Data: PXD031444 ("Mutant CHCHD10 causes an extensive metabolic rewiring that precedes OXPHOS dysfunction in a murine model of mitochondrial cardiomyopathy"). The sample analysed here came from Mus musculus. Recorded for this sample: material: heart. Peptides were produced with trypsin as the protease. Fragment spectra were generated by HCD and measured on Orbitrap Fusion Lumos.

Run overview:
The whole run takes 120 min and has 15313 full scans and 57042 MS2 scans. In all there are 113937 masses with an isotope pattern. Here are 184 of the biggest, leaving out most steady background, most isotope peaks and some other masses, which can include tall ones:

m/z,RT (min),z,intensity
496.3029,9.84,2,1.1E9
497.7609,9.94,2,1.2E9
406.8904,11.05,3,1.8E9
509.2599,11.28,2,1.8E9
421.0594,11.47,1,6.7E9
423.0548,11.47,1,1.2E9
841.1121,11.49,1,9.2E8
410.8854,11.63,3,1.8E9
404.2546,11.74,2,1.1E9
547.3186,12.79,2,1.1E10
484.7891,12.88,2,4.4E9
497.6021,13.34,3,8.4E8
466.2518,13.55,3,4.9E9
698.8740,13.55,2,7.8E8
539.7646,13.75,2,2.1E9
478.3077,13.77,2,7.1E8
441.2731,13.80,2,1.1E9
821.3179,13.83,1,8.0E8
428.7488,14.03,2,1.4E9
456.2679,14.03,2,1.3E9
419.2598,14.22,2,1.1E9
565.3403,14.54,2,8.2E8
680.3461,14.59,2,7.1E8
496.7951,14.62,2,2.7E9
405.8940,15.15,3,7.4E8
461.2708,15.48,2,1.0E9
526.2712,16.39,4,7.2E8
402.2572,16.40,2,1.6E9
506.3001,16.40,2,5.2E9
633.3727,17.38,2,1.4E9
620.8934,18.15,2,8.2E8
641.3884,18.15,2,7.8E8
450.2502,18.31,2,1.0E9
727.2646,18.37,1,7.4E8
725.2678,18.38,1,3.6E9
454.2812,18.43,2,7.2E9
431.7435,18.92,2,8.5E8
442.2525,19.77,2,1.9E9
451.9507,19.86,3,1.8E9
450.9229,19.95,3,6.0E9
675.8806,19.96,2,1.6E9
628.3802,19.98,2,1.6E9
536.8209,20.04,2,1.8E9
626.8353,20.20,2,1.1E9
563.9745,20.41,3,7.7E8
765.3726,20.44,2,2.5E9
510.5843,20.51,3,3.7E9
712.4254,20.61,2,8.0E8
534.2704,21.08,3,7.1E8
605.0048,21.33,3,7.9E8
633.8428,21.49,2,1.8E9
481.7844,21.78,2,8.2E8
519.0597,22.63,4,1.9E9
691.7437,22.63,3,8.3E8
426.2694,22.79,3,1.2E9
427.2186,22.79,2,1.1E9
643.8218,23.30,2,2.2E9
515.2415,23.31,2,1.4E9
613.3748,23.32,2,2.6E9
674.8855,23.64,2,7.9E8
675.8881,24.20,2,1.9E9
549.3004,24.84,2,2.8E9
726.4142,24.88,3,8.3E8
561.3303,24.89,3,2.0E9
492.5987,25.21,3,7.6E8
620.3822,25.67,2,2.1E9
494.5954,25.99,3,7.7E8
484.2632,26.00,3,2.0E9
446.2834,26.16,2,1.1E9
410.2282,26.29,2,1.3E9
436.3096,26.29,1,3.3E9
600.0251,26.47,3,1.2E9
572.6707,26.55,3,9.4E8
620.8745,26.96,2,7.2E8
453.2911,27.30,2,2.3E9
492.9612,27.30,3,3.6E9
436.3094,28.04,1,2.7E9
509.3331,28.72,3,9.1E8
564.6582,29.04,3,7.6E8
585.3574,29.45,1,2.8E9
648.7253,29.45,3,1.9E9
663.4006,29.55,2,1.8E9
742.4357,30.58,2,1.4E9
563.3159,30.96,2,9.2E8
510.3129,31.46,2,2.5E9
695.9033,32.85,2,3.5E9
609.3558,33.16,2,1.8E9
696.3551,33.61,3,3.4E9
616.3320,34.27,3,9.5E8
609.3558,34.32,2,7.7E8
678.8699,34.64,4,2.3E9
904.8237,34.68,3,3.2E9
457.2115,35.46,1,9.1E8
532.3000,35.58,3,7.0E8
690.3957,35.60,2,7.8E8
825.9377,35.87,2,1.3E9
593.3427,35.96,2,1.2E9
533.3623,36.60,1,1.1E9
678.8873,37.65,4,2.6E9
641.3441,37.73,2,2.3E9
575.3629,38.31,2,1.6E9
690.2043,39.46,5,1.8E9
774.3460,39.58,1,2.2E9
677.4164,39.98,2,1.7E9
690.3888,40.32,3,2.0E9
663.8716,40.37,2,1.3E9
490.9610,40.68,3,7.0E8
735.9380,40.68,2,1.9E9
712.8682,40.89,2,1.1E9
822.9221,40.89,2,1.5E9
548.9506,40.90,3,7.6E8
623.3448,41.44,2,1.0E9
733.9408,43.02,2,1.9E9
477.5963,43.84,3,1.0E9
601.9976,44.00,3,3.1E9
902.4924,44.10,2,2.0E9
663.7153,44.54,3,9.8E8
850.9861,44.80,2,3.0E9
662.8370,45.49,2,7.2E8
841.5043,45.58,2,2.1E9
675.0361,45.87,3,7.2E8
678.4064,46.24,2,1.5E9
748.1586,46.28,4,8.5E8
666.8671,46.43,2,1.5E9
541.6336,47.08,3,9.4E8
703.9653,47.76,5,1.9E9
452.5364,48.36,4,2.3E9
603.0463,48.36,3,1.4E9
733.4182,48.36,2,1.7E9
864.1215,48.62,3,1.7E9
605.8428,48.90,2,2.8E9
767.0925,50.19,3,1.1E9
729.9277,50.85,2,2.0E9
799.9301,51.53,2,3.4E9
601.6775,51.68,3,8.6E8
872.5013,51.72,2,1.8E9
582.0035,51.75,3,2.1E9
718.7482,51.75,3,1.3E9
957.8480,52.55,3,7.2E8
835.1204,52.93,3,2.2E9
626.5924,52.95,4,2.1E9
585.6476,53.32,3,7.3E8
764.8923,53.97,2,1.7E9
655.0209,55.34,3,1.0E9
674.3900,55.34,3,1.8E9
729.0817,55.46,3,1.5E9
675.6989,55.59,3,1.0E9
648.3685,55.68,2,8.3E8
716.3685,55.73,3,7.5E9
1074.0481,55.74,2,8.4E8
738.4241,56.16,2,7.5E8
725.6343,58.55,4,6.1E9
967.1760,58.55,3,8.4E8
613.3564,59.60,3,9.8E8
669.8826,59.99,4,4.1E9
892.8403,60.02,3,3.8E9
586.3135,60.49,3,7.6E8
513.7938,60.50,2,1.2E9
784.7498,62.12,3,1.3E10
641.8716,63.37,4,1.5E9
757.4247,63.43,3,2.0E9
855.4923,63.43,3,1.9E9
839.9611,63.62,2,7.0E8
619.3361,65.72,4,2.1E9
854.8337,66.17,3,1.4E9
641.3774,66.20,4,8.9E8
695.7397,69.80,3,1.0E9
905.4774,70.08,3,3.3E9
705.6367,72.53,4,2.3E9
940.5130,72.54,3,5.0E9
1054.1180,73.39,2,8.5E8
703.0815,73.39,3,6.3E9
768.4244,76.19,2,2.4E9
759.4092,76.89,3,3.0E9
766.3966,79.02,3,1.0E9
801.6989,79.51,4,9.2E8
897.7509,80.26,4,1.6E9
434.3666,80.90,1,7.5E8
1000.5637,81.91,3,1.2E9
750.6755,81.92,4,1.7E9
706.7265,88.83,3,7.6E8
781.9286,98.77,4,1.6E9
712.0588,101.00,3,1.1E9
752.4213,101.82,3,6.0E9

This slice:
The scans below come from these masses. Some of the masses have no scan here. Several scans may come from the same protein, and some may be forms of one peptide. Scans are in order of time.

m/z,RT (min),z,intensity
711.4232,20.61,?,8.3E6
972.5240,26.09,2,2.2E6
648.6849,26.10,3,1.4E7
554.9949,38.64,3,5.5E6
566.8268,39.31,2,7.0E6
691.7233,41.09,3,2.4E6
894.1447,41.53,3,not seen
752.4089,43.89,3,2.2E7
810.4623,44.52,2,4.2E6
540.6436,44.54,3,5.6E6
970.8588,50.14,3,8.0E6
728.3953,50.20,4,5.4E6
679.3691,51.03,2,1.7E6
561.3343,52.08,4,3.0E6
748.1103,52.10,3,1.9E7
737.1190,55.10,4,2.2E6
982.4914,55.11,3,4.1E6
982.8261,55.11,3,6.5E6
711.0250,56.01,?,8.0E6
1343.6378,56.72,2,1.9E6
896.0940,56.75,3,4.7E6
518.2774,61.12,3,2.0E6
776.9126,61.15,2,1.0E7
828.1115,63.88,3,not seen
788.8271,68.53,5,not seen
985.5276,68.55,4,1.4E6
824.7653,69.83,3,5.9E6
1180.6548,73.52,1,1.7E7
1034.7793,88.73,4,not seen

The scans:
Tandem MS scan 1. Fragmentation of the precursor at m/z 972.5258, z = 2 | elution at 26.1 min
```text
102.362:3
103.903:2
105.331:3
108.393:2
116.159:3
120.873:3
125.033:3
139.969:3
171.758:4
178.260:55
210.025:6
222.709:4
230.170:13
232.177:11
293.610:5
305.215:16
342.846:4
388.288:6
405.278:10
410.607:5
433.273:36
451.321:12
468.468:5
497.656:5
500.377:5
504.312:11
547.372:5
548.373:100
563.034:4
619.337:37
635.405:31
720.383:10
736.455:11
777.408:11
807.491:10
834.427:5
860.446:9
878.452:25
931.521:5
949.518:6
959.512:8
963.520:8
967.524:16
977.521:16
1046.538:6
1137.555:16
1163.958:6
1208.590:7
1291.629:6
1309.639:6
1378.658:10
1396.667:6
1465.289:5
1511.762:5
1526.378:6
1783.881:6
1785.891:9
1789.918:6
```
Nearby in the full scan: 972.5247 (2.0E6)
Peak annotations: 451.32: y1 | 548.37: y2 | 635.41: y3 | 736.46: y4 | 807.49: y5 | 967.52: y6 | 1511.76: y12 | 433.27: b1 | 504.31: b2 | 619.34: b3 | 720.38: b4 | 777.41: b5 | 878.45: b6 | 977.52: b7 | 1137.56: b8 | 1208.59: b9 | 1309.64: b10 | 1396.67: b11 | 949.52: y6-H2O | 860.45: b6-H2O | 959.51: b7-H2O | 1291.63: b10-H2O | 1378.66: b11-H2O | 405.28: a1 | 963.52: prec-H2O++ | 305.22: cleaved tag
Suggested sequence: (tmtpro)-QADTGTVC(cam)ATSPK(tmtpro)
P(correct): 0.99

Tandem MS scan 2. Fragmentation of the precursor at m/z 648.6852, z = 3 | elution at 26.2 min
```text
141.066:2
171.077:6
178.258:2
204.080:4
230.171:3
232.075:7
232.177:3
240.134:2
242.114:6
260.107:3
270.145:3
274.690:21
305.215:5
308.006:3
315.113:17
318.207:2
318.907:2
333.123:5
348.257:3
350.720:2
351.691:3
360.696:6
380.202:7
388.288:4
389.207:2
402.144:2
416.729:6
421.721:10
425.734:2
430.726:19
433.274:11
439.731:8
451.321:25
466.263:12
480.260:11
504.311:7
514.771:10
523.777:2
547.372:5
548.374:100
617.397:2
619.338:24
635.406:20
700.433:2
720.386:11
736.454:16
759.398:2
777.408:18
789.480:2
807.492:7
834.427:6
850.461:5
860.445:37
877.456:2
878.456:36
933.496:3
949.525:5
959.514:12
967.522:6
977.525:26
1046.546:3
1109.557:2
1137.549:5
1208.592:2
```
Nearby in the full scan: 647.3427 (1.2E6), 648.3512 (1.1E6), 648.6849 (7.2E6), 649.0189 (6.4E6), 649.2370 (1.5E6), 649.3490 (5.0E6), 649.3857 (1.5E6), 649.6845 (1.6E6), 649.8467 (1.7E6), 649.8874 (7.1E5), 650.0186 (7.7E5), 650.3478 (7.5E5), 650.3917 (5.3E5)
Same neutral mass as scan 1, in a different charge state and at about the same time. The peaks in common include scan 1's b8, b9, y1, y2, y3, y4, y5 and y6.
Peak annotations: 451.32: y1 | 548.37: y2 | 274.69: y2++ | 635.41: y3 | 318.21: y3++ | 736.45: y4 | 807.49: y5 | 967.52: y6 | 433.27: b1 | 504.31: b2 | 619.34: b3 | 720.39: b4 | 777.41: b5 | 878.46: b6 | 977.53: b7 | 1137.55: b8 | 1208.59: b9 | 617.40: y3-H2O | 789.48: y5-H2O | 759.40: b5-H2O | 860.45: b6-H2O | 959.51: b7-H2O | 850.46: a6 | 949.53: a7 | 1109.56: a8 | 204.08: int C(cam)A-CO | 232.08: int C(cam)A | 260.11: int VC(cam) | 315.11: int C(cam)AT-H2O | 333.12: int C(cam)AT | 305.22: cleaved tag
Suggested sequence: (tmtpro)-QADTGTVC(cam)ATSPK(tmtpro)
P(correct): 0.99

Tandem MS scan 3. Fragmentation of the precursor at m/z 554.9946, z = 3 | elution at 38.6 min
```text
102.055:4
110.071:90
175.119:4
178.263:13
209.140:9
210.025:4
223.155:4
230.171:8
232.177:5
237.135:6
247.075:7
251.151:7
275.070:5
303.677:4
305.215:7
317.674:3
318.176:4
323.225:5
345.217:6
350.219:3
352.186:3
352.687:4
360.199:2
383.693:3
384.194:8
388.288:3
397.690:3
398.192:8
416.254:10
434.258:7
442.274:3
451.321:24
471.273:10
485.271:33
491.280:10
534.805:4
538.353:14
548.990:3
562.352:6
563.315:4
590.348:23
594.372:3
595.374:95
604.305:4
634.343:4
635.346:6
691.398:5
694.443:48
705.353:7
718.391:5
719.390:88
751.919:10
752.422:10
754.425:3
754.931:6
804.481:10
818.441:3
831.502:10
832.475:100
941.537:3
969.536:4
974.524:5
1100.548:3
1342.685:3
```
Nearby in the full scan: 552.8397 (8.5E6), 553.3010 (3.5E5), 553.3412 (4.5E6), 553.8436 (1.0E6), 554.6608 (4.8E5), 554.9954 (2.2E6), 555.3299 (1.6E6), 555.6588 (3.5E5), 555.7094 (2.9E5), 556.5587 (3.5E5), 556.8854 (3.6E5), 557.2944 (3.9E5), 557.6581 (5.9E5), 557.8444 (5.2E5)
Peak annotations: 451.32: y1 | 538.35: y2 | 595.37: y3 | 694.44: y4 | 831.50: y5 | 416.25: y5++ | 434.26: b1 | 491.28: b2 | 590.35: b3 | 719.39: b4 | 832.48: b5 | 969.54: b6 | 485.27: b6++ | 534.81: b7++ | 563.32: b8++ | 562.35: a3 | 691.40: a4 | 804.48: a5 | 941.54: a6 | 548.99: prec-H2O+++ | 209.14: int HV-CO | 223.16: int LH-CO | 237.14: int HV | 251.15: int LH | 350.22: int LHV | 102.06: imm E | 110.07: imm H | 305.22: cleaved tag
Suggested sequence: (tmtpro)-EGVELHVGSK(tmtpro)
P(correct): 0.99

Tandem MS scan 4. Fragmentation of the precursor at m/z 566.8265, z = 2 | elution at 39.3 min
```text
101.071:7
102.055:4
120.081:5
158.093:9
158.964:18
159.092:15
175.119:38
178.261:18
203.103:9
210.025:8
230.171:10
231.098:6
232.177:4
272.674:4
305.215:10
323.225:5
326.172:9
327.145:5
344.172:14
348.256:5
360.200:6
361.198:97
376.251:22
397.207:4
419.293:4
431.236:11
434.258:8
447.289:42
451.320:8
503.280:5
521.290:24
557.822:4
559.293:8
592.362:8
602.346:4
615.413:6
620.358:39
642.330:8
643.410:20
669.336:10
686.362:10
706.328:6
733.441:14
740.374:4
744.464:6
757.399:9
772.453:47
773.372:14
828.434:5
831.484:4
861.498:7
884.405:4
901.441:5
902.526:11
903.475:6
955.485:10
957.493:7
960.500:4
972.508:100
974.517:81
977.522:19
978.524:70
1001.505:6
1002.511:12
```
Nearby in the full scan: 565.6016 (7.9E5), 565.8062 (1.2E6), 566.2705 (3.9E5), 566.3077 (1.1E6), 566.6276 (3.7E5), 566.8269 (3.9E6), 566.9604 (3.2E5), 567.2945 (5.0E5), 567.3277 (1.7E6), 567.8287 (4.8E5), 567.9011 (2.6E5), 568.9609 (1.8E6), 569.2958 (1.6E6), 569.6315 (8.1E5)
Peak annotations: 175.12: y1 | 361.20: y2 | 686.36: y5 | 757.40: y6 | 376.25: b1 | 447.29: b2 | 643.41: b4 | 772.45: b5 | 158.09: y1-NH3 | 344.17: y2-NH3 | 669.34: y5-NH3 | 740.37: y6-NH3 | 348.26: a1 | 419.29: a2 | 615.41: a4 | 557.82: prec-H2O++ | 326.17: int PVE | 397.21: int APVE | 102.06: imm E | 159.09: imm W | 305.22: cleaved tag
Suggested sequence: (tmtpro)-AAPVEWR
P(correct): 0.98

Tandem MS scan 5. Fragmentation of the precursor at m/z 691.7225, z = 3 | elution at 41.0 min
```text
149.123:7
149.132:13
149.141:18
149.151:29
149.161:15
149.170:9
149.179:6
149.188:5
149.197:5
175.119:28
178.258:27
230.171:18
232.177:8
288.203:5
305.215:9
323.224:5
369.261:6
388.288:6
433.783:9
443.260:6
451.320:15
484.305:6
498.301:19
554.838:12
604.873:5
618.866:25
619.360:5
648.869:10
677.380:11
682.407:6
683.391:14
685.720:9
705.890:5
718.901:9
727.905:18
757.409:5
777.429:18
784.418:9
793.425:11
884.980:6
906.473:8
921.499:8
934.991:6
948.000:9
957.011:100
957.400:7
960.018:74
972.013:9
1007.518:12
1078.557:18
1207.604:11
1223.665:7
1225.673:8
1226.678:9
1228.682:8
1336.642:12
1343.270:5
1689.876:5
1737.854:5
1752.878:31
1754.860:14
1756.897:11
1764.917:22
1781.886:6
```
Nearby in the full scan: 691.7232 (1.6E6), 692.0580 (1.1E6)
Peak annotations: 175.12: y1 | 288.20: y2 | 619.36: y5 | 777.43: y7 | 906.47: y8 | 1007.52: y9 | 1078.56: y10 | 1207.60: y11 | 1336.64: y12 | 369.26: b1++ | 433.78: b2++ | 498.30: b3++ | 648.87: b6++ | 677.38: b7++ | 727.91: b8++ | 793.43: b9++ | 718.90: b8-H2O++ | 784.42: b9-H2O++ | 685.72: prec-H2O+++ | 305.22: cleaved tag
Suggested sequence: (tmtpro)-K(tmtpro)EEATEGTMVTLR
P(correct): 0.99

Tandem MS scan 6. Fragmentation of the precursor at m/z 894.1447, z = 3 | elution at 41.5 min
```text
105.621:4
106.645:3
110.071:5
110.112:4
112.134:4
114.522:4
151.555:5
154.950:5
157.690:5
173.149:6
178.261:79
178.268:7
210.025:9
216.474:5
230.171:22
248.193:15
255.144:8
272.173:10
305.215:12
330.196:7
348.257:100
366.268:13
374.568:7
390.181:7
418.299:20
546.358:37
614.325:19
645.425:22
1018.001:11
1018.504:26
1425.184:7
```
Peak annotations: 272.17: y2 | 614.33: y6 | 1018.00: y17++ | 418.30: b1 | 546.36: b2 | 645.43: b3 | 255.14: y2-NH3 | 305.22: cleaved tag | 1018.50: y17++ isotope
Suggested sequence: (tmtpro)-LQVPGGDSDEETK(tmtpro)TPSASPR isolated at M+1
P(correct): 0.90

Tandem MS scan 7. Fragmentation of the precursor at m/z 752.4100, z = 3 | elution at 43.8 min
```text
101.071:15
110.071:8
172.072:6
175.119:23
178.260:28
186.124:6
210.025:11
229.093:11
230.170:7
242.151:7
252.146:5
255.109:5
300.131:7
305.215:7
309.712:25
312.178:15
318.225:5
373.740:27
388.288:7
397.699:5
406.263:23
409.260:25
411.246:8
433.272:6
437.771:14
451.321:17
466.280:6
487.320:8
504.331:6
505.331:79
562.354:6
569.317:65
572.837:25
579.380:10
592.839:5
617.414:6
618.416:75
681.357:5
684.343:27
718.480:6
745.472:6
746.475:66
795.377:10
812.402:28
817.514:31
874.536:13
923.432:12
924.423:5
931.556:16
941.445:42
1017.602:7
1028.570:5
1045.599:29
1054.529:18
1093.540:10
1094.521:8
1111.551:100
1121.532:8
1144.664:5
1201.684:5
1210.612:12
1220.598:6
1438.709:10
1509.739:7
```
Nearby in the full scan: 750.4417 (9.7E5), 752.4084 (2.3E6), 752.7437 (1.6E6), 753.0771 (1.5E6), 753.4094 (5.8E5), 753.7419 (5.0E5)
Peak annotations: 175.12: y1 | 312.18: y2 | 411.25: y3 | 569.32: y5 | 684.34: y6 | 812.40: y7 | 941.45: y8 | 1054.53: y9 | 1111.55: y10 | 1210.61: y11 | 1438.71: y14 | 1509.74: y15 | 406.26: b1 | 505.33: b2 | 618.42: b3 | 746.48: b4 | 817.51: b5 | 874.54: b6 | 931.56: b7 | 1045.60: b8 | 1144.66: b9 | 1201.68: b10 | 795.38: y7-NH3 | 397.70: y7-H2O++ | 923.43: y8-H2O | 924.42: y8-NH3 | 1093.54: y10-H2O | 1094.52: y10-NH3 | 487.32: b2-H2O | 1028.57: b8-NH3 | 718.48: a4 | 1017.60: a8 | 172.07: int GN | 229.09: int GGN | 242.15: int LQ | 300.13: int AGGN | 101.07: imm Q | 110.07: imm H | 305.22: cleaved tag
Suggested sequence: (tmtpro)-TVLQAGGNVGLEQDGTVHR
P(correct): 0.99

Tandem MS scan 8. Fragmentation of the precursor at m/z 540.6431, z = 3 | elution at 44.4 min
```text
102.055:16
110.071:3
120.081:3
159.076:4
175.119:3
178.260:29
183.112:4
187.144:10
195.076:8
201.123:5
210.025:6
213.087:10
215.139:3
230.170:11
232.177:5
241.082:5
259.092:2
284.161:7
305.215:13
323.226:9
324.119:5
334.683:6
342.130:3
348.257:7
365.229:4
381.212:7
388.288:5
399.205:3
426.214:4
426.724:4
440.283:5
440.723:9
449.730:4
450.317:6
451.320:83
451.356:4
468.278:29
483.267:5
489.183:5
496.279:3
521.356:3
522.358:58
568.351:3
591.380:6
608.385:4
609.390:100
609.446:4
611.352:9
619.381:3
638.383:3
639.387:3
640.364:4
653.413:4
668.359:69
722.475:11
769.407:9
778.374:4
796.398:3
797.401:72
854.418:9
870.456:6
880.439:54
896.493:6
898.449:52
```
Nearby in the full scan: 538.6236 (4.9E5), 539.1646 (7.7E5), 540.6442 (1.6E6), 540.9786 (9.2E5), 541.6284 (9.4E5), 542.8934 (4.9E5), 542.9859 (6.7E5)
Peak annotations: 451.32: y1 | 522.36: y2 | 609.39: y3 | 722.48: y4 | 468.28: b1 | 668.36: b3 | 797.40: b4 | 898.45: b5 | 591.38: y3-H2O | 880.44: b5-H2O | 440.28: a1 | 640.36: a3 | 769.41: a4 | 870.46: a5 | 159.08: int SA | 183.11: int LS-H2O | 187.14: int TL-CO | 201.12: int LS | 215.14: int TL | 241.08: int EE-H2O | 259.09: int EE | 102.06: imm E | 305.22: cleaved tag
Suggested sequence: (tmtpro)-YAEETLSAK(tmtpro)
P(correct): 0.99

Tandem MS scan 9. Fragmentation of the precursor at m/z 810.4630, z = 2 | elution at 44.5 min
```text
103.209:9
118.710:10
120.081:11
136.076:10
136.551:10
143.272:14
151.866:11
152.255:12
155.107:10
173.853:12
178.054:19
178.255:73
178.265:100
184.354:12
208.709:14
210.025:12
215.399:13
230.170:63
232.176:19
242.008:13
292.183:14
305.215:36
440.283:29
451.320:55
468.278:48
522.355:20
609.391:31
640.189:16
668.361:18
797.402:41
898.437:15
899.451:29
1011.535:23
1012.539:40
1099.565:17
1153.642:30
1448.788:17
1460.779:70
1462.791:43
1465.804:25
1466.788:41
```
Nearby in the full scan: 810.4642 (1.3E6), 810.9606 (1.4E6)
The same neutral mass as scan 8, in a different charge state and at about the same time. Shared peaks include scan 8's b1, b3, b4, y1, y2 and y3.
Peak annotations: 451.32: y1 | 522.36: y2 | 609.39: y3 | 468.28: b1 | 668.36: b3 | 797.40: b4 | 1011.54: b6 | 440.28: a1 | 136.08: imm Y | 305.22: cleaved tag
Suggested sequence: (tmtpro)-YAEETLSAK(tmtpro)
P(correct): 0.99

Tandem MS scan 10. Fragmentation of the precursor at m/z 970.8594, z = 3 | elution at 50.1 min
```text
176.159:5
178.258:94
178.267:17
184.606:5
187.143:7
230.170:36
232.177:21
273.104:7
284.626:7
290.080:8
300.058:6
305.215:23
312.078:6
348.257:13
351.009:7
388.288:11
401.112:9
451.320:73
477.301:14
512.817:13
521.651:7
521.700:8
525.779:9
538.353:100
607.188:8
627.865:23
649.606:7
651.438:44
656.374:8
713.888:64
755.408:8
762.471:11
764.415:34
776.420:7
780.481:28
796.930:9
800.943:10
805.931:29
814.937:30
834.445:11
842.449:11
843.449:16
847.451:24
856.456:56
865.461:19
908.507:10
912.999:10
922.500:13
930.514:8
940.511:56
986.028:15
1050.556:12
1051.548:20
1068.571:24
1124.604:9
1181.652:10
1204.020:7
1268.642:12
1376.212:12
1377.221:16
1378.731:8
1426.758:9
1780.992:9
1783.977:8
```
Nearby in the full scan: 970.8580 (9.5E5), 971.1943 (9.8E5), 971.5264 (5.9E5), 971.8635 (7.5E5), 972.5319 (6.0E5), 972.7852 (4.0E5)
Peak annotations: 451.32: y1 | 538.35: y2 | 651.44: y3 | 780.48: y4 | 940.51: y5 | 1068.57: y6 | 1181.65: y7 | 477.30: b3++ | 512.82: b4++ | 627.87: b6++ | 656.37: b7++ | 1426.76: b8 | 713.89: b8++ | 764.42: b9++ | 814.94: b10++ | 865.46: b11++ | 986.03: b13++ | 762.47: y4-H2O | 922.50: y5-H2O | 1050.56: y6-H2O | 1051.55: y6-NH3 | 525.78: y6-H2O++ | 755.41: b9-H2O++ | 805.93: b10-H2O++ | 856.46: b11-H2O++ | 913.00: b12-H2O++ | 290.08: int C(cam)E | 305.22: cleaved tag
Suggested sequence: (tmtpro)-SK(tmtpro)EATEGDTTTLQC(cam)ELSK(tmtpro)
P(correct): 0.99

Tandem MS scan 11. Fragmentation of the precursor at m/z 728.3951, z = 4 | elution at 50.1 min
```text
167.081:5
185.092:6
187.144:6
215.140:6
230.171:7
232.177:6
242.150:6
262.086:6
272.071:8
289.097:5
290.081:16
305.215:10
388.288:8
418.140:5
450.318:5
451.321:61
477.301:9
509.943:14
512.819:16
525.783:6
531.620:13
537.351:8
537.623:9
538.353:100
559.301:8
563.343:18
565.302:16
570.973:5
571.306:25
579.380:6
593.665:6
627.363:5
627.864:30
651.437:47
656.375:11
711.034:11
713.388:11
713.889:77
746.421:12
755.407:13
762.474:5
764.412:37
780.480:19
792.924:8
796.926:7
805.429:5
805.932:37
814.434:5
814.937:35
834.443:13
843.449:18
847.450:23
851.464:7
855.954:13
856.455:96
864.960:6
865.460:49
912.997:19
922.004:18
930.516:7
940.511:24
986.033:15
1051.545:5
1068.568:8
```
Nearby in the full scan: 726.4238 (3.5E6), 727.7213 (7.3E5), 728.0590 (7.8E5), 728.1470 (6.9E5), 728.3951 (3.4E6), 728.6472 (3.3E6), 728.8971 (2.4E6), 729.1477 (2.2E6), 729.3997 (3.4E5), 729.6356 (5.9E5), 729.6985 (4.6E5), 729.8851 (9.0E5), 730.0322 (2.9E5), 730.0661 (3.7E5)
Same neutral mass as scan 10, in a different charge state and at about the same time. Recurring here: scan 10's b11++, b13++, y1, y2, y3, y4, y5 and y6.
Peak annotations: 451.32: y1 | 538.35: y2 | 651.44: y3 | 780.48: y4 | 940.51: y5 | 1068.57: y6 | 477.30: b3++ | 512.82: b4++ | 563.34: b5++ | 627.86: b6++ | 656.38: b7++ | 713.89: b8++ | 764.41: b9++ | 814.94: b10++ | 865.46: b11++ | 922.00: b12++ | 986.03: b13++ | 762.47: y4-H2O | 1051.55: y6-NH3 | 525.78: y6-H2O++ | 755.41: b9-H2O++ | 805.93: b10-H2O++ | 856.46: b11-H2O++ | 913.00: b12-H2O++ | 187.14: int TL-CO | 215.14: int TL | 242.15: int LQ | 262.09: int C(cam)E-CO | 272.07: int C(cam)E-H2O | 289.10: int QC(cam) | 290.08: int C(cam)E | 418.14: int QC(cam)E | 305.22: cleaved tag
Suggested sequence: (tmtpro)-SK(tmtpro)EATEGDTTTLQC(cam)ELSK(tmtpro)
P(correct): 0.99

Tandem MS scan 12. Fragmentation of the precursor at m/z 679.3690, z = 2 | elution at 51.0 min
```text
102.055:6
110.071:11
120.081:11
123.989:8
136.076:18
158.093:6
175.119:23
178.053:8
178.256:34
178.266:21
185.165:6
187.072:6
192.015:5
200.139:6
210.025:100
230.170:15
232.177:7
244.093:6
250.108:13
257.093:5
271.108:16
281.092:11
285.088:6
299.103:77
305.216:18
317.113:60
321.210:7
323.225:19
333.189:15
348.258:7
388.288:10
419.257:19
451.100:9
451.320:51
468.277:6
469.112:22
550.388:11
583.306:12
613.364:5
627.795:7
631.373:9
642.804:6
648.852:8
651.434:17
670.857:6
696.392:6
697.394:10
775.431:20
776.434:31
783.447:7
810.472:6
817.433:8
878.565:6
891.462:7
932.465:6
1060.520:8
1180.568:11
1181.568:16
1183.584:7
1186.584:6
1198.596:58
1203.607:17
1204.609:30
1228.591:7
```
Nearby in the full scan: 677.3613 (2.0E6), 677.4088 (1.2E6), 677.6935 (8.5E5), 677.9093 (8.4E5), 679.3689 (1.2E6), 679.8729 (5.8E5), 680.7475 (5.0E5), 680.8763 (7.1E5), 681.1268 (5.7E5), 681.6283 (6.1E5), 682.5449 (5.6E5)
Peak annotations: 175.12: y1 | 333.19: y3 | 775.43: y7 | 468.28: b1 | 583.31: b2 | 696.39: b3 | 158.09: y1-NH3 | 670.86: prec-NH3++ | 102.06: imm E | 136.08: imm Y | 305.22: cleaved tag
Suggested sequence: (tmtpro)-YDLLSEGTR
P(correct): 0.90

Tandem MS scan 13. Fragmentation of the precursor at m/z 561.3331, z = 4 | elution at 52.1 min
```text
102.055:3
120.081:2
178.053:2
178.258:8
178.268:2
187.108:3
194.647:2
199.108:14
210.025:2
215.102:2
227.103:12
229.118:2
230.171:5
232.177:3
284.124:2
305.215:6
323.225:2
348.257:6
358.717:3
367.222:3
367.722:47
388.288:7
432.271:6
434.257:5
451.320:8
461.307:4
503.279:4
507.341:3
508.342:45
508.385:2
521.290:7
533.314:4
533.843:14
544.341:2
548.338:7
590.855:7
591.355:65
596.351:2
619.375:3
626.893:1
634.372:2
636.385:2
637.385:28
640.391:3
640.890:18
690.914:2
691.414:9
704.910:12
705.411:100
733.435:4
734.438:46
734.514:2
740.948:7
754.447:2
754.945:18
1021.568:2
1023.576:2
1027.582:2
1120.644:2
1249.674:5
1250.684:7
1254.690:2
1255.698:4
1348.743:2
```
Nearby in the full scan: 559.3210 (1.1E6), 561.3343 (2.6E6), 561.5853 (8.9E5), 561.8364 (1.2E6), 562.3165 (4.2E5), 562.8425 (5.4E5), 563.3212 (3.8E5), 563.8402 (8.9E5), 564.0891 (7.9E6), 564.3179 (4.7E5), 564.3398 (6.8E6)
Peak annotations: 451.32: y1 | 508.34: y2 | 637.39: y3 | 734.44: y4 | 367.72: y4++ | 434.26: b1 | 521.29: b2 | 634.37: b3 | 533.84: b4++ | 591.36: b5++ | 640.89: b6++ | 705.41: b7++ | 754.95: b8++ | 619.38: y3-H2O | 358.72: y4-H2O++ | 503.28: b2-H2O | 187.11: int DV-CO | 199.11: int PE-CO | 215.10: int DV | 227.10: int PE | 229.12: int VE | 284.12: int PEG | 548.34: int K(tmtpro)D | 102.06: imm E | 305.22: cleaved tag
Suggested sequence: (tmtpro)-ESLK(tmtpro)DVEVPEGK(tmtpro)
P(correct): 0.99

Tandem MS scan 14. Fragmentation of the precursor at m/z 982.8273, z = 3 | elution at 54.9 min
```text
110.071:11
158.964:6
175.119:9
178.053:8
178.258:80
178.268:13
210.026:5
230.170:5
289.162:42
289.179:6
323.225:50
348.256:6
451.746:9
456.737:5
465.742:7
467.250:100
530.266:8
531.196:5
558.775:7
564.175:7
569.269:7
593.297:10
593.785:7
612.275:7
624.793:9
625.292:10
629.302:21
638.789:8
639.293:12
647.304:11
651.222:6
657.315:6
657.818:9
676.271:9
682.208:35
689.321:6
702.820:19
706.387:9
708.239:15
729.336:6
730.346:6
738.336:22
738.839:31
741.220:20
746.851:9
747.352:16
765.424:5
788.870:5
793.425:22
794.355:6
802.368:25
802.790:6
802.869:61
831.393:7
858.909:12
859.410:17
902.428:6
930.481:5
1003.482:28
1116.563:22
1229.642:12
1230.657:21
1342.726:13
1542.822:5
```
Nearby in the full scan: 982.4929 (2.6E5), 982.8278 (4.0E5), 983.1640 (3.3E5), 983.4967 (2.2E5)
Peak annotations: 175.12: y1 | 289.16: y3 | 629.30: y6 | 730.35: y7 | 831.39: y8 | 902.43: y9 | 1003.48: y10 | 1229.64: y12 | 1342.73: y13 | 593.30: b2 | 706.39: b3 | 793.43: b4 | 930.48: b5 | 465.74: b5++ | 530.27: b6++ | 558.78: b7++ | 638.79: b8++ | 702.82: b9++ | 738.34: b10++ | 802.37: b11++ | 858.91: b12++ | 612.28: y6-NH3 | 456.74: b5-H2O++ | 729.34: b10-H2O++ | 765.42: a4 | 110.07: imm H | 639.29: b8++ isotope | 738.84: b10++ isotope | 802.87: b11++ isotope | 859.41: b12++ isotope
Suggested sequence: (tmtpro)-C(cam)QLSHEGC(cam)QAQLLITATTPQDGGR isolated at M+1
P(correct): 0.99

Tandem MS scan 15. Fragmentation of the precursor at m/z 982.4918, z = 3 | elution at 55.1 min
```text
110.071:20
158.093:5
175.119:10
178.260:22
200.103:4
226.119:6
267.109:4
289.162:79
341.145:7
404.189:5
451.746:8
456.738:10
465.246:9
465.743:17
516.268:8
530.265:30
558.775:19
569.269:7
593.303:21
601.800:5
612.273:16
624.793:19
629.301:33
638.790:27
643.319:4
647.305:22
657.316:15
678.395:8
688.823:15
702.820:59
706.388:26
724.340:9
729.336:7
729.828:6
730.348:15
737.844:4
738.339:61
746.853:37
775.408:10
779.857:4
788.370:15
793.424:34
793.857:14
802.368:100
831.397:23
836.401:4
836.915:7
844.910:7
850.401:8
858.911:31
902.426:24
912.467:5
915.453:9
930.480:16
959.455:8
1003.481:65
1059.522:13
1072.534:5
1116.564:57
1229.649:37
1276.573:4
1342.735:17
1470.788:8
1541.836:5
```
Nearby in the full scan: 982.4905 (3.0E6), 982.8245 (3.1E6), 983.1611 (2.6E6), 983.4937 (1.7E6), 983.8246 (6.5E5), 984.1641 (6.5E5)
Peak annotations: 175.12: y1 | 289.16: y3 | 404.19: y4 | 629.30: y6 | 730.35: y7 | 831.40: y8 | 902.43: y9 | 1003.48: y10 | 1229.65: y12 | 1342.74: y13 | 1470.79: y14 | 1541.84: y15 | 465.25: b1 | 593.30: b2 | 706.39: b3 | 793.42: b4 | 930.48: b5 | 465.74: b5++ | 1059.52: b6 | 530.27: b6++ | 558.78: b7++ | 1276.57: b8 | 638.79: b8++ | 702.82: b9++ | 738.34: b10++ | 802.37: b11++ | 858.91: b12++ | 915.45: b13++ | 158.09: y1-NH3 | 612.27: y6-NH3 | 775.41: b4-H2O | 912.47: b5-H2O | 456.74: b5-H2O++ | 729.34: b10-H2O++ | 729.83: b10-NH3++ | 793.86: b11-NH3++ | 850.40: b12-NH3++ | 678.40: a3 | 200.10: int QA | 226.12: int PQ | 267.11: int HE | 341.15: int PQD | 110.07: imm H
Suggested sequence: (tmtpro)-C(cam)QLSHEGC(cam)QAQLLITATTPQDGGR
P(correct): 0.99

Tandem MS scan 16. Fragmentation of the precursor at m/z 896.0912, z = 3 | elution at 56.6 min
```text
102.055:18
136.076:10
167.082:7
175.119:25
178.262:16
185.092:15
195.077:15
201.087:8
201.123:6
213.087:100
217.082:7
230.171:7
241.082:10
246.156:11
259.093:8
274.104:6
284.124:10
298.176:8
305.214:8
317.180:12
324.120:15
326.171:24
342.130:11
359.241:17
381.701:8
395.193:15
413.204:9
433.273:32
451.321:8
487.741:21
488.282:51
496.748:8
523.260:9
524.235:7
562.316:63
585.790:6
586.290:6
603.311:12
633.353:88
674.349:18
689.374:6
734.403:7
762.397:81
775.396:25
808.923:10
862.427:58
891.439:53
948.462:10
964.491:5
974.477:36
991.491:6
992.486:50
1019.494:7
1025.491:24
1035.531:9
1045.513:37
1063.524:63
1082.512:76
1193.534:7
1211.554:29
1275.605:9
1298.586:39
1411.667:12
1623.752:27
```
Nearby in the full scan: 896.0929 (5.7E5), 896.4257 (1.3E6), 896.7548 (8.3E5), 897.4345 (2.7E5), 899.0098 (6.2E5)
Peak annotations: 175.12: y1 | 246.16: y2 | 359.24: y3 | 488.28: y4 | 603.31: y5 | 674.35: y6 | 775.40: y7 | 862.43: y8 | 1025.49: y9 | 1082.51: y10 | 1211.55: y11 | 1298.59: y12 | 1411.67: y13 | 1623.75: y15 | 433.27: b1 | 562.32: b2 | 633.35: b3 | 762.40: b4 | 891.44: b5 | 992.49: b6 | 1063.52: b7 | 1275.61: b9 | 1193.53: y11-H2O | 974.48: b6-H2O | 1045.51: b7-H2O | 734.40: a4 | 964.49: a6 | 1035.53: a7 | 185.09: int PD-CO | 201.09: int EA | 201.12: int LS | 213.09: int PD | 217.08: int SE | 241.08: int EE-H2O | 259.09: int EE | 274.10: int SEG | 284.12: int APD | 326.17: int PDL | 413.20: int PDLS | 102.06: imm E | 136.08: imm Y | 305.21: cleaved tag
Suggested sequence: (tmtpro)-QEAEETAPDLSEGYSTADELAR
P(correct): 0.99

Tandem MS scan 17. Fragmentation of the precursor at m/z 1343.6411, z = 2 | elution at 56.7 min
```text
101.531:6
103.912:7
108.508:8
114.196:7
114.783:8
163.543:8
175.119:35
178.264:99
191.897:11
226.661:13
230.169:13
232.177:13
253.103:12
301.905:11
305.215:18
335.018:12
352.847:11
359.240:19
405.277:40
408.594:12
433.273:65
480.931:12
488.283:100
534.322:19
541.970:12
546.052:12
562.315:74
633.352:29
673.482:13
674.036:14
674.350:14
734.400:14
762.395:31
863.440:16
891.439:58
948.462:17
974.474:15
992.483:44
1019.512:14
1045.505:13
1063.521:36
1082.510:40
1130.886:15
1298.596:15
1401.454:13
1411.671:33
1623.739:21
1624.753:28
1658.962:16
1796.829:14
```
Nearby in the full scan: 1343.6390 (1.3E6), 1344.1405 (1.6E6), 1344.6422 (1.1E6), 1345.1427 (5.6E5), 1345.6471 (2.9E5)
Same neutral mass as scan 16, at another charge and at about the same time. The peaks in common include scan 16's y1, y3, y4, y6, y10, y12, y13 and y15.
Peak annotations: 175.12: y1 | 359.24: y3 | 488.28: y4 | 674.35: y6 | 1082.51: y10 | 1298.60: y12 | 1411.67: y13 | 1623.74: y15 | 433.27: b1 | 562.32: b2 | 633.35: b3 | 762.40: b4 | 891.44: b5 | 992.48: b6 | 1063.52: b7 | 974.47: b6-H2O | 1045.51: b7-H2O | 405.28: a1 | 534.32: a2 | 734.40: a4 | 863.44: a5 | 305.22: cleaved tag | 1624.75: y15 isotope
Suggested sequence: (tmtpro)-QEAEETAPDLSEGYSTADELAR
P(correct): 0.99

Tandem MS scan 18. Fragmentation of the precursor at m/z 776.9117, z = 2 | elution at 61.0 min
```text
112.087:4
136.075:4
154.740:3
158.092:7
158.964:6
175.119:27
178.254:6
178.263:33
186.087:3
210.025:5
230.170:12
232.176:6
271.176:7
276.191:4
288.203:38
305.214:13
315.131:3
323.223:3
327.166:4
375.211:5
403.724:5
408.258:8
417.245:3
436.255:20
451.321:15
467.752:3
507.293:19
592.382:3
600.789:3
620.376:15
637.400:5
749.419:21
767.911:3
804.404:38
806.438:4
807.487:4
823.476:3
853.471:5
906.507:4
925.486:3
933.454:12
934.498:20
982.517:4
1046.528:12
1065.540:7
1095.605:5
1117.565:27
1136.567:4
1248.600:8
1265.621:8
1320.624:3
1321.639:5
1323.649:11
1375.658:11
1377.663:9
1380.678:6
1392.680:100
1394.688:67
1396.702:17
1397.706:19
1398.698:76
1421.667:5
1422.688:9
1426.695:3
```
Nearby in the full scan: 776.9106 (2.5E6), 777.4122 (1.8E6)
Peak annotations: 175.12: y1 | 288.20: y2 | 417.25: y3 | 804.40: y7 | 933.45: y8 | 1046.53: y9 | 1117.57: y10 | 436.26: b1 | 507.29: b2 | 620.38: b3 | 749.42: b4 | 806.44: b5 | 934.50: b6 | 1065.54: b7 | 1136.57: b8 | 1265.62: b9 | 158.09: y1-NH3 | 271.18: y2-NH3 | 1248.60: b9-NH3 | 408.26: a1 | 592.38: a3 | 906.51: a6 | 767.91: prec-H2O++ | 315.13: int EGQ | 112.09: imm R-NH3 | 305.21: cleaved tag
Suggested sequence: (tmtpro)-MALEGQMAELR
P(correct): 0.99

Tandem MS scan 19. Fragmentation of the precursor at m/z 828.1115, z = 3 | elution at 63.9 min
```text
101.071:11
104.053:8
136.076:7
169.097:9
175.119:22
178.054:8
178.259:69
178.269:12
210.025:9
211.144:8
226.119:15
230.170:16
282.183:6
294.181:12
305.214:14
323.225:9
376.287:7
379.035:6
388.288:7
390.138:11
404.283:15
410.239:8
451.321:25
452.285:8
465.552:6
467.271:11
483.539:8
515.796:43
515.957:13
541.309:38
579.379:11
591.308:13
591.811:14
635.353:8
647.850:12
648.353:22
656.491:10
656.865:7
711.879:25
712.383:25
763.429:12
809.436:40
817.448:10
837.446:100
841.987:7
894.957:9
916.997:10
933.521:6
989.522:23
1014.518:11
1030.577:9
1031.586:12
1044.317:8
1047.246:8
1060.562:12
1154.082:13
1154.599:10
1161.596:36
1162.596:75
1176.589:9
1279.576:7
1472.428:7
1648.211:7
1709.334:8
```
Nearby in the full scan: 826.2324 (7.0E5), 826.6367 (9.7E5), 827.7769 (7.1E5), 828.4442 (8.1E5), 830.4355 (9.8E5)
Peak annotations: 175.12: y1 | 763.43: y7 | 989.52: y9 | 1060.56: y10 | 837.45: y15++ | 894.96: y16++ | 452.29: b1 | 809.44: b4 | 711.88: b9++ | 1154.60: b18++ | 101.07: imm Q | 305.21: cleaved tag | 712.38: b9++ isotope
Suggested sequence: (tmtpro)-FIEDLRSQEAPESSTVTLR
P(correct): 0.90

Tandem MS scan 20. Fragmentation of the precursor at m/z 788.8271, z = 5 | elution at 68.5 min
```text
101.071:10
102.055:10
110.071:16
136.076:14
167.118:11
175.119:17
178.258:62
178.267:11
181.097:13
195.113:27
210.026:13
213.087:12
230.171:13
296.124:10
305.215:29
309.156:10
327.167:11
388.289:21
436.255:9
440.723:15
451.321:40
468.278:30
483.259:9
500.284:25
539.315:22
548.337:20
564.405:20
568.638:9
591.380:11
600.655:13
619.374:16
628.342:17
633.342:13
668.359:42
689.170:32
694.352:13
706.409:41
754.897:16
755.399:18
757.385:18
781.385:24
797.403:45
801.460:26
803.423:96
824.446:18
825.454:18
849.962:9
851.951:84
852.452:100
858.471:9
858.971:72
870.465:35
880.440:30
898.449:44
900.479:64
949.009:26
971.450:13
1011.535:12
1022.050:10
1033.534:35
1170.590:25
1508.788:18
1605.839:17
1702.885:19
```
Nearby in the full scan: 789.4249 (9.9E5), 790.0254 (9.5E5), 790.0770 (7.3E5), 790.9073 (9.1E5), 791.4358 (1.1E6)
Peak annotations: 175.12: y1 | 500.28: y4 | 628.34: y5 | 757.39: y6 | 870.47: y7 | 1033.53: y8 | 1170.59: y9 | 1508.79: y12 | 754.90: y12++ | 1605.84: y13 | 803.42: y13++ | 1702.89: y14 | 851.95: y14++ | 900.48: y15++ | 600.66: y15+++ | 949.01: y16++ | 468.28: b1 | 539.32: b2 | 668.36: b3 | 797.40: b4 | 898.45: b5 | 1011.54: b6 | 801.46: b9++ | 858.97: b10++ | 1022.05: b13++ | 483.26: y4-NH3 | 852.45: y7-H2O | 880.44: b5-H2O | 849.96: b10-H2O++ | 167.12: int PP-CO | 195.11: int PP | 213.09: int DP | 309.16: int PTQ-H2O | 327.17: int PTQ | 436.26: int PPLQ | 548.34: int K(tmtpro)D | 591.38: int SAK(tmtpro) | 619.37: int AK(tmtpro)D | 706.41: int SAK(tmtpro)D | 101.07: imm Q | 102.06: imm E | 110.07: imm H | 136.08: imm Y | 305.22: cleaved tag | 755.40: y12++ isotope
Suggested sequence: (tmtpro)-YAEETLSAK(tmtpro)DPTQPPPPPLQHYLEQPVER isolated at M+1
P(correct): 0.99

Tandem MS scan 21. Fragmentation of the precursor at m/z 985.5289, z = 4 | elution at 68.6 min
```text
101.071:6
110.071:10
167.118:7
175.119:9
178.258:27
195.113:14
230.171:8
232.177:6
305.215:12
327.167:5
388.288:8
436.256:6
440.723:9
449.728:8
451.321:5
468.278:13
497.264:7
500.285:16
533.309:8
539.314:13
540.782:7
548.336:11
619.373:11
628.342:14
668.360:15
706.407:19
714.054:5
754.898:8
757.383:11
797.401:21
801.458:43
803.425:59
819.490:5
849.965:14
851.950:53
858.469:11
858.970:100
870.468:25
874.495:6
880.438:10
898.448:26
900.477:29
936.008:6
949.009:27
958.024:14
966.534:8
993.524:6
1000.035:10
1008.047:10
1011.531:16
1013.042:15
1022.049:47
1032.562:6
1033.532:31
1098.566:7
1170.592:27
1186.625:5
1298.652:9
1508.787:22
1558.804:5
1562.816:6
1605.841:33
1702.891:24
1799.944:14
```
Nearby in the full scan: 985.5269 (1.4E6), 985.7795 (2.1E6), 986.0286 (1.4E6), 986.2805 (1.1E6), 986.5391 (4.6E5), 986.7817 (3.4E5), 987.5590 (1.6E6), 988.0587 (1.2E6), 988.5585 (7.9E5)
Compared with scan 9, this peptide measures about 2319.18 Da heavier. The peaks in common include scan 9's b1, b3, b4 and b6.
Peak annotations: 175.12: y1 | 500.29: y4 | 628.34: y5 | 757.38: y6 | 870.47: y7 | 1033.53: y8 | 1170.59: y9 | 1298.65: y10 | 1508.79: y12 | 754.90: y12++ | 1605.84: y13 | 803.43: y13++ | 1702.89: y14 | 851.95: y14++ | 1799.94: y15 | 900.48: y15++ | 949.01: y16++ | 1013.04: y17++ | 468.28: b1 | 539.31: b2 | 668.36: b3 | 797.40: b4 | 898.45: b5 | 1011.53: b6 | 1098.57: b7 | 801.46: b9++ | 858.97: b10++ | 958.02: b12++ | 1022.05: b13++ | 880.44: b5-H2O | 993.52: b6-H2O | 849.97: b10-H2O++ | 167.12: int PP-CO | 195.11: int PP | 327.17: int PTQ | 436.26: int PPLQ | 533.31: int PPPLQ | 548.34: int K(tmtpro)D | 619.37: int AK(tmtpro)D | 706.41: int SAK(tmtpro)D | 101.07: imm Q | 110.07: imm H | 305.22: cleaved tag
Suggested sequence: (tmtpro)-YAEETLSAK(tmtpro)DPTQPPPPPLQHYLEQPVER
P(correct): 0.99

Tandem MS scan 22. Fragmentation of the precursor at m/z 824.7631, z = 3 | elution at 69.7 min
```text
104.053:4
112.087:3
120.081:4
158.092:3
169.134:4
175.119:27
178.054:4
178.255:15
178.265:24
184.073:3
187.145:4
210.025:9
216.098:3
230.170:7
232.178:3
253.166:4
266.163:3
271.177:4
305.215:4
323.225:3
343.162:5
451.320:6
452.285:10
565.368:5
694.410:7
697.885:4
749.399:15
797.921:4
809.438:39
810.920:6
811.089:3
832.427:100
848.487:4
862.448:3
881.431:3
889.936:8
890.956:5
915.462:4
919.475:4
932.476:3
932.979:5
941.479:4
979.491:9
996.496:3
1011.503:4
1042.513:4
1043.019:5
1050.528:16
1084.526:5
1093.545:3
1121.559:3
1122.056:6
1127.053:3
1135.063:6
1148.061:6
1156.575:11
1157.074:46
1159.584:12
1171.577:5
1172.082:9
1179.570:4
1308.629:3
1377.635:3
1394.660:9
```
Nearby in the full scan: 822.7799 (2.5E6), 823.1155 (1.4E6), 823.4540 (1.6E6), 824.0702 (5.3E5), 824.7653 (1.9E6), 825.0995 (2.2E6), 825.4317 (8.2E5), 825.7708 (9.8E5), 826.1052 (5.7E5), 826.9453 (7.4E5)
Peak annotations: 175.12: y1 | 749.40: y7 | 979.49: y9 | 1050.53: y10 | 1179.57: y11 | 1394.66: y13 | 832.43: y15++ | 889.94: y16++ | 452.29: b1 | 565.37: b2 | 694.41: b3 | 809.44: b4 | 797.92: b11++ | 862.45: b12++ | 890.96: b13++ | 941.48: b14++ | 1042.51: b16++ | 158.09: y1-NH3 | 271.18: y2-NH3 | 1377.64: y13-NH3 | 881.43: y16-NH3++ | 932.48: b14-H2O++ | 1084.53: b17-NH3++ | 216.10: int SQ | 104.05: imm M | 112.09: imm R-NH3 | 120.08: imm F | 305.22: cleaved tag | 932.98: b14-H2O++ isotope | 1043.02: b16++ isotope
Suggested sequence: (tmtpro)-FIEDLRSQEATEGTMATLR
P(correct): 0.99

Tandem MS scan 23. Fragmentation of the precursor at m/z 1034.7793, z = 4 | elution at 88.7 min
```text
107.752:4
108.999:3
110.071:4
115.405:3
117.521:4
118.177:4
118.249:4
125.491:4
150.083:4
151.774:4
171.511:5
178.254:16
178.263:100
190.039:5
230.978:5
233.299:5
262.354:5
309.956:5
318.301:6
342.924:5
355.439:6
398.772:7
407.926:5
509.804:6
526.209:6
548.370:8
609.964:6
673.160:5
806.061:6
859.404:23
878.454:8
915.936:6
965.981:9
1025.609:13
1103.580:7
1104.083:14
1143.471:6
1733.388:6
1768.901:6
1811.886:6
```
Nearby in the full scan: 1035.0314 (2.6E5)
Peak annotations: 1025.61: y6 | 1103.58: y17++ | 878.45: b6 | 859.40: b12++ | 915.94: b13++ | 110.07: imm H | 1104.08: y17++ isotope
Suggested sequence: (tmtpro)-EASTGQWQLC(cam)HDLVPGPEC(cam)VVDDLVPGK(tmtpro)TYR isolated at M+1
P(correct): 0.60
Alternative assignments: something unlisted (confidence 0.40)

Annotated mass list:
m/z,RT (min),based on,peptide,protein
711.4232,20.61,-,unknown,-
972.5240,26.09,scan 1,(tmtpro)-QADTGTVC(cam)ATSPK(tmtpro),Obscn
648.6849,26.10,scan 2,(tmtpro)-QADTGTVC(cam)ATSPK(tmtpro),Obscn
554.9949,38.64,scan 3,(tmtpro)-EGVELHVGSK(tmtpro),Obscn
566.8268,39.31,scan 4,(tmtpro)-AAPVEWR,Obscn
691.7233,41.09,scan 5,(tmtpro)-K(tmtpro)EEATEGTMVTLR,Obscn
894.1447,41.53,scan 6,(tmtpro)-LQVPGGDSDEETK(tmtpro)TPSASPR isolated at M+1,Obscn
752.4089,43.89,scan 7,(tmtpro)-TVLQAGGNVGLEQDGTVHR,Obscn
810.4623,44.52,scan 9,(tmtpro)-YAEETLSAK(tmtpro),Obscn
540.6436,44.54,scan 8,(tmtpro)-YAEETLSAK(tmtpro),Obscn
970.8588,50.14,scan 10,(tmtpro)-SK(tmtpro)EATEGDTTTLQC(cam)ELSK(tmtpro),Obscn
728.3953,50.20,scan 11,(tmtpro)-SK(tmtpro)EATEGDTTTLQC(cam)ELSK(tmtpro),Obscn
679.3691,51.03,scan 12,(tmtpro)-YDLLSEGTR,Obscn
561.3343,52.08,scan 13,(tmtpro)-ESLK(tmtpro)DVEVPEGK(tmtpro),Obscn
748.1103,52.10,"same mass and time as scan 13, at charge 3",(tmtpro)-ESLK(tmtpro)DVEVPEGK(tmtpro),Obscn
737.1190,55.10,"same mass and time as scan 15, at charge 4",(tmtpro)-C(cam)QLSHEGC(cam)QAQLLITATTPQDGGR,Obscn
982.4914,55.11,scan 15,(tmtpro)-C(cam)QLSHEGC(cam)QAQLLITATTPQDGGR,Obscn
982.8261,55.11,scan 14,(tmtpro)-C(cam)QLSHEGC(cam)QAQLLITATTPQDGGR isolated at M+1,Obscn
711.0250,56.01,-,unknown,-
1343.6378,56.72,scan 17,(tmtpro)-QEAEETAPDLSEGYSTADELAR,Obscn
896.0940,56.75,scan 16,(tmtpro)-QEAEETAPDLSEGYSTADELAR,Obscn
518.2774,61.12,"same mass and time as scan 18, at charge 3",(tmtpro)-MALEGQMAELR,Obscn
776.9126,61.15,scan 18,(tmtpro)-MALEGQMAELR,Obscn
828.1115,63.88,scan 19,(tmtpro)-FIEDLRSQEAPESSTVTLR,Obscn
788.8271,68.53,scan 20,(tmtpro)-YAEETLSAK(tmtpro)DPTQPPPPPLQHYLEQPVER isolated at M+1,Obscn
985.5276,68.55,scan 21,(tmtpro)-YAEETLSAK(tmtpro)DPTQPPPPPLQHYLEQPVER,Obscn
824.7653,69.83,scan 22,(tmtpro)-FIEDLRSQEATEGTMATLR,Obscn
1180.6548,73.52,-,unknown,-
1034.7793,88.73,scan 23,(tmtpro)-EASTGQWQLC(cam)HDLVPGPEC(cam)VVDDLVPGK(tmtpro)TYR isolated at M+1 (uncertain),"Obscn, if the peptide is right"

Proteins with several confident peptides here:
- Scans 1, 2, 3, 4, 5, 6, 7, 8, 9, 10, 11, 12, 13, 14, 15, 16, 17, 18, 19, 20, 21 and 22: 16 peptides of Obscurin (Obscn, A2AAJ9). These scans cover residues 2849-2867, 2948-2958, 3053-3065, 3304-3312, 3573-3596, 3621-3632, 3644-3650, 3802-3819, 4133-4151, 4403-4415, 4749-4767, 5050-5059, 5722-5743, 6505-6524 and 6756-6784 of its 8886 residues. Scan 23 may belong here too.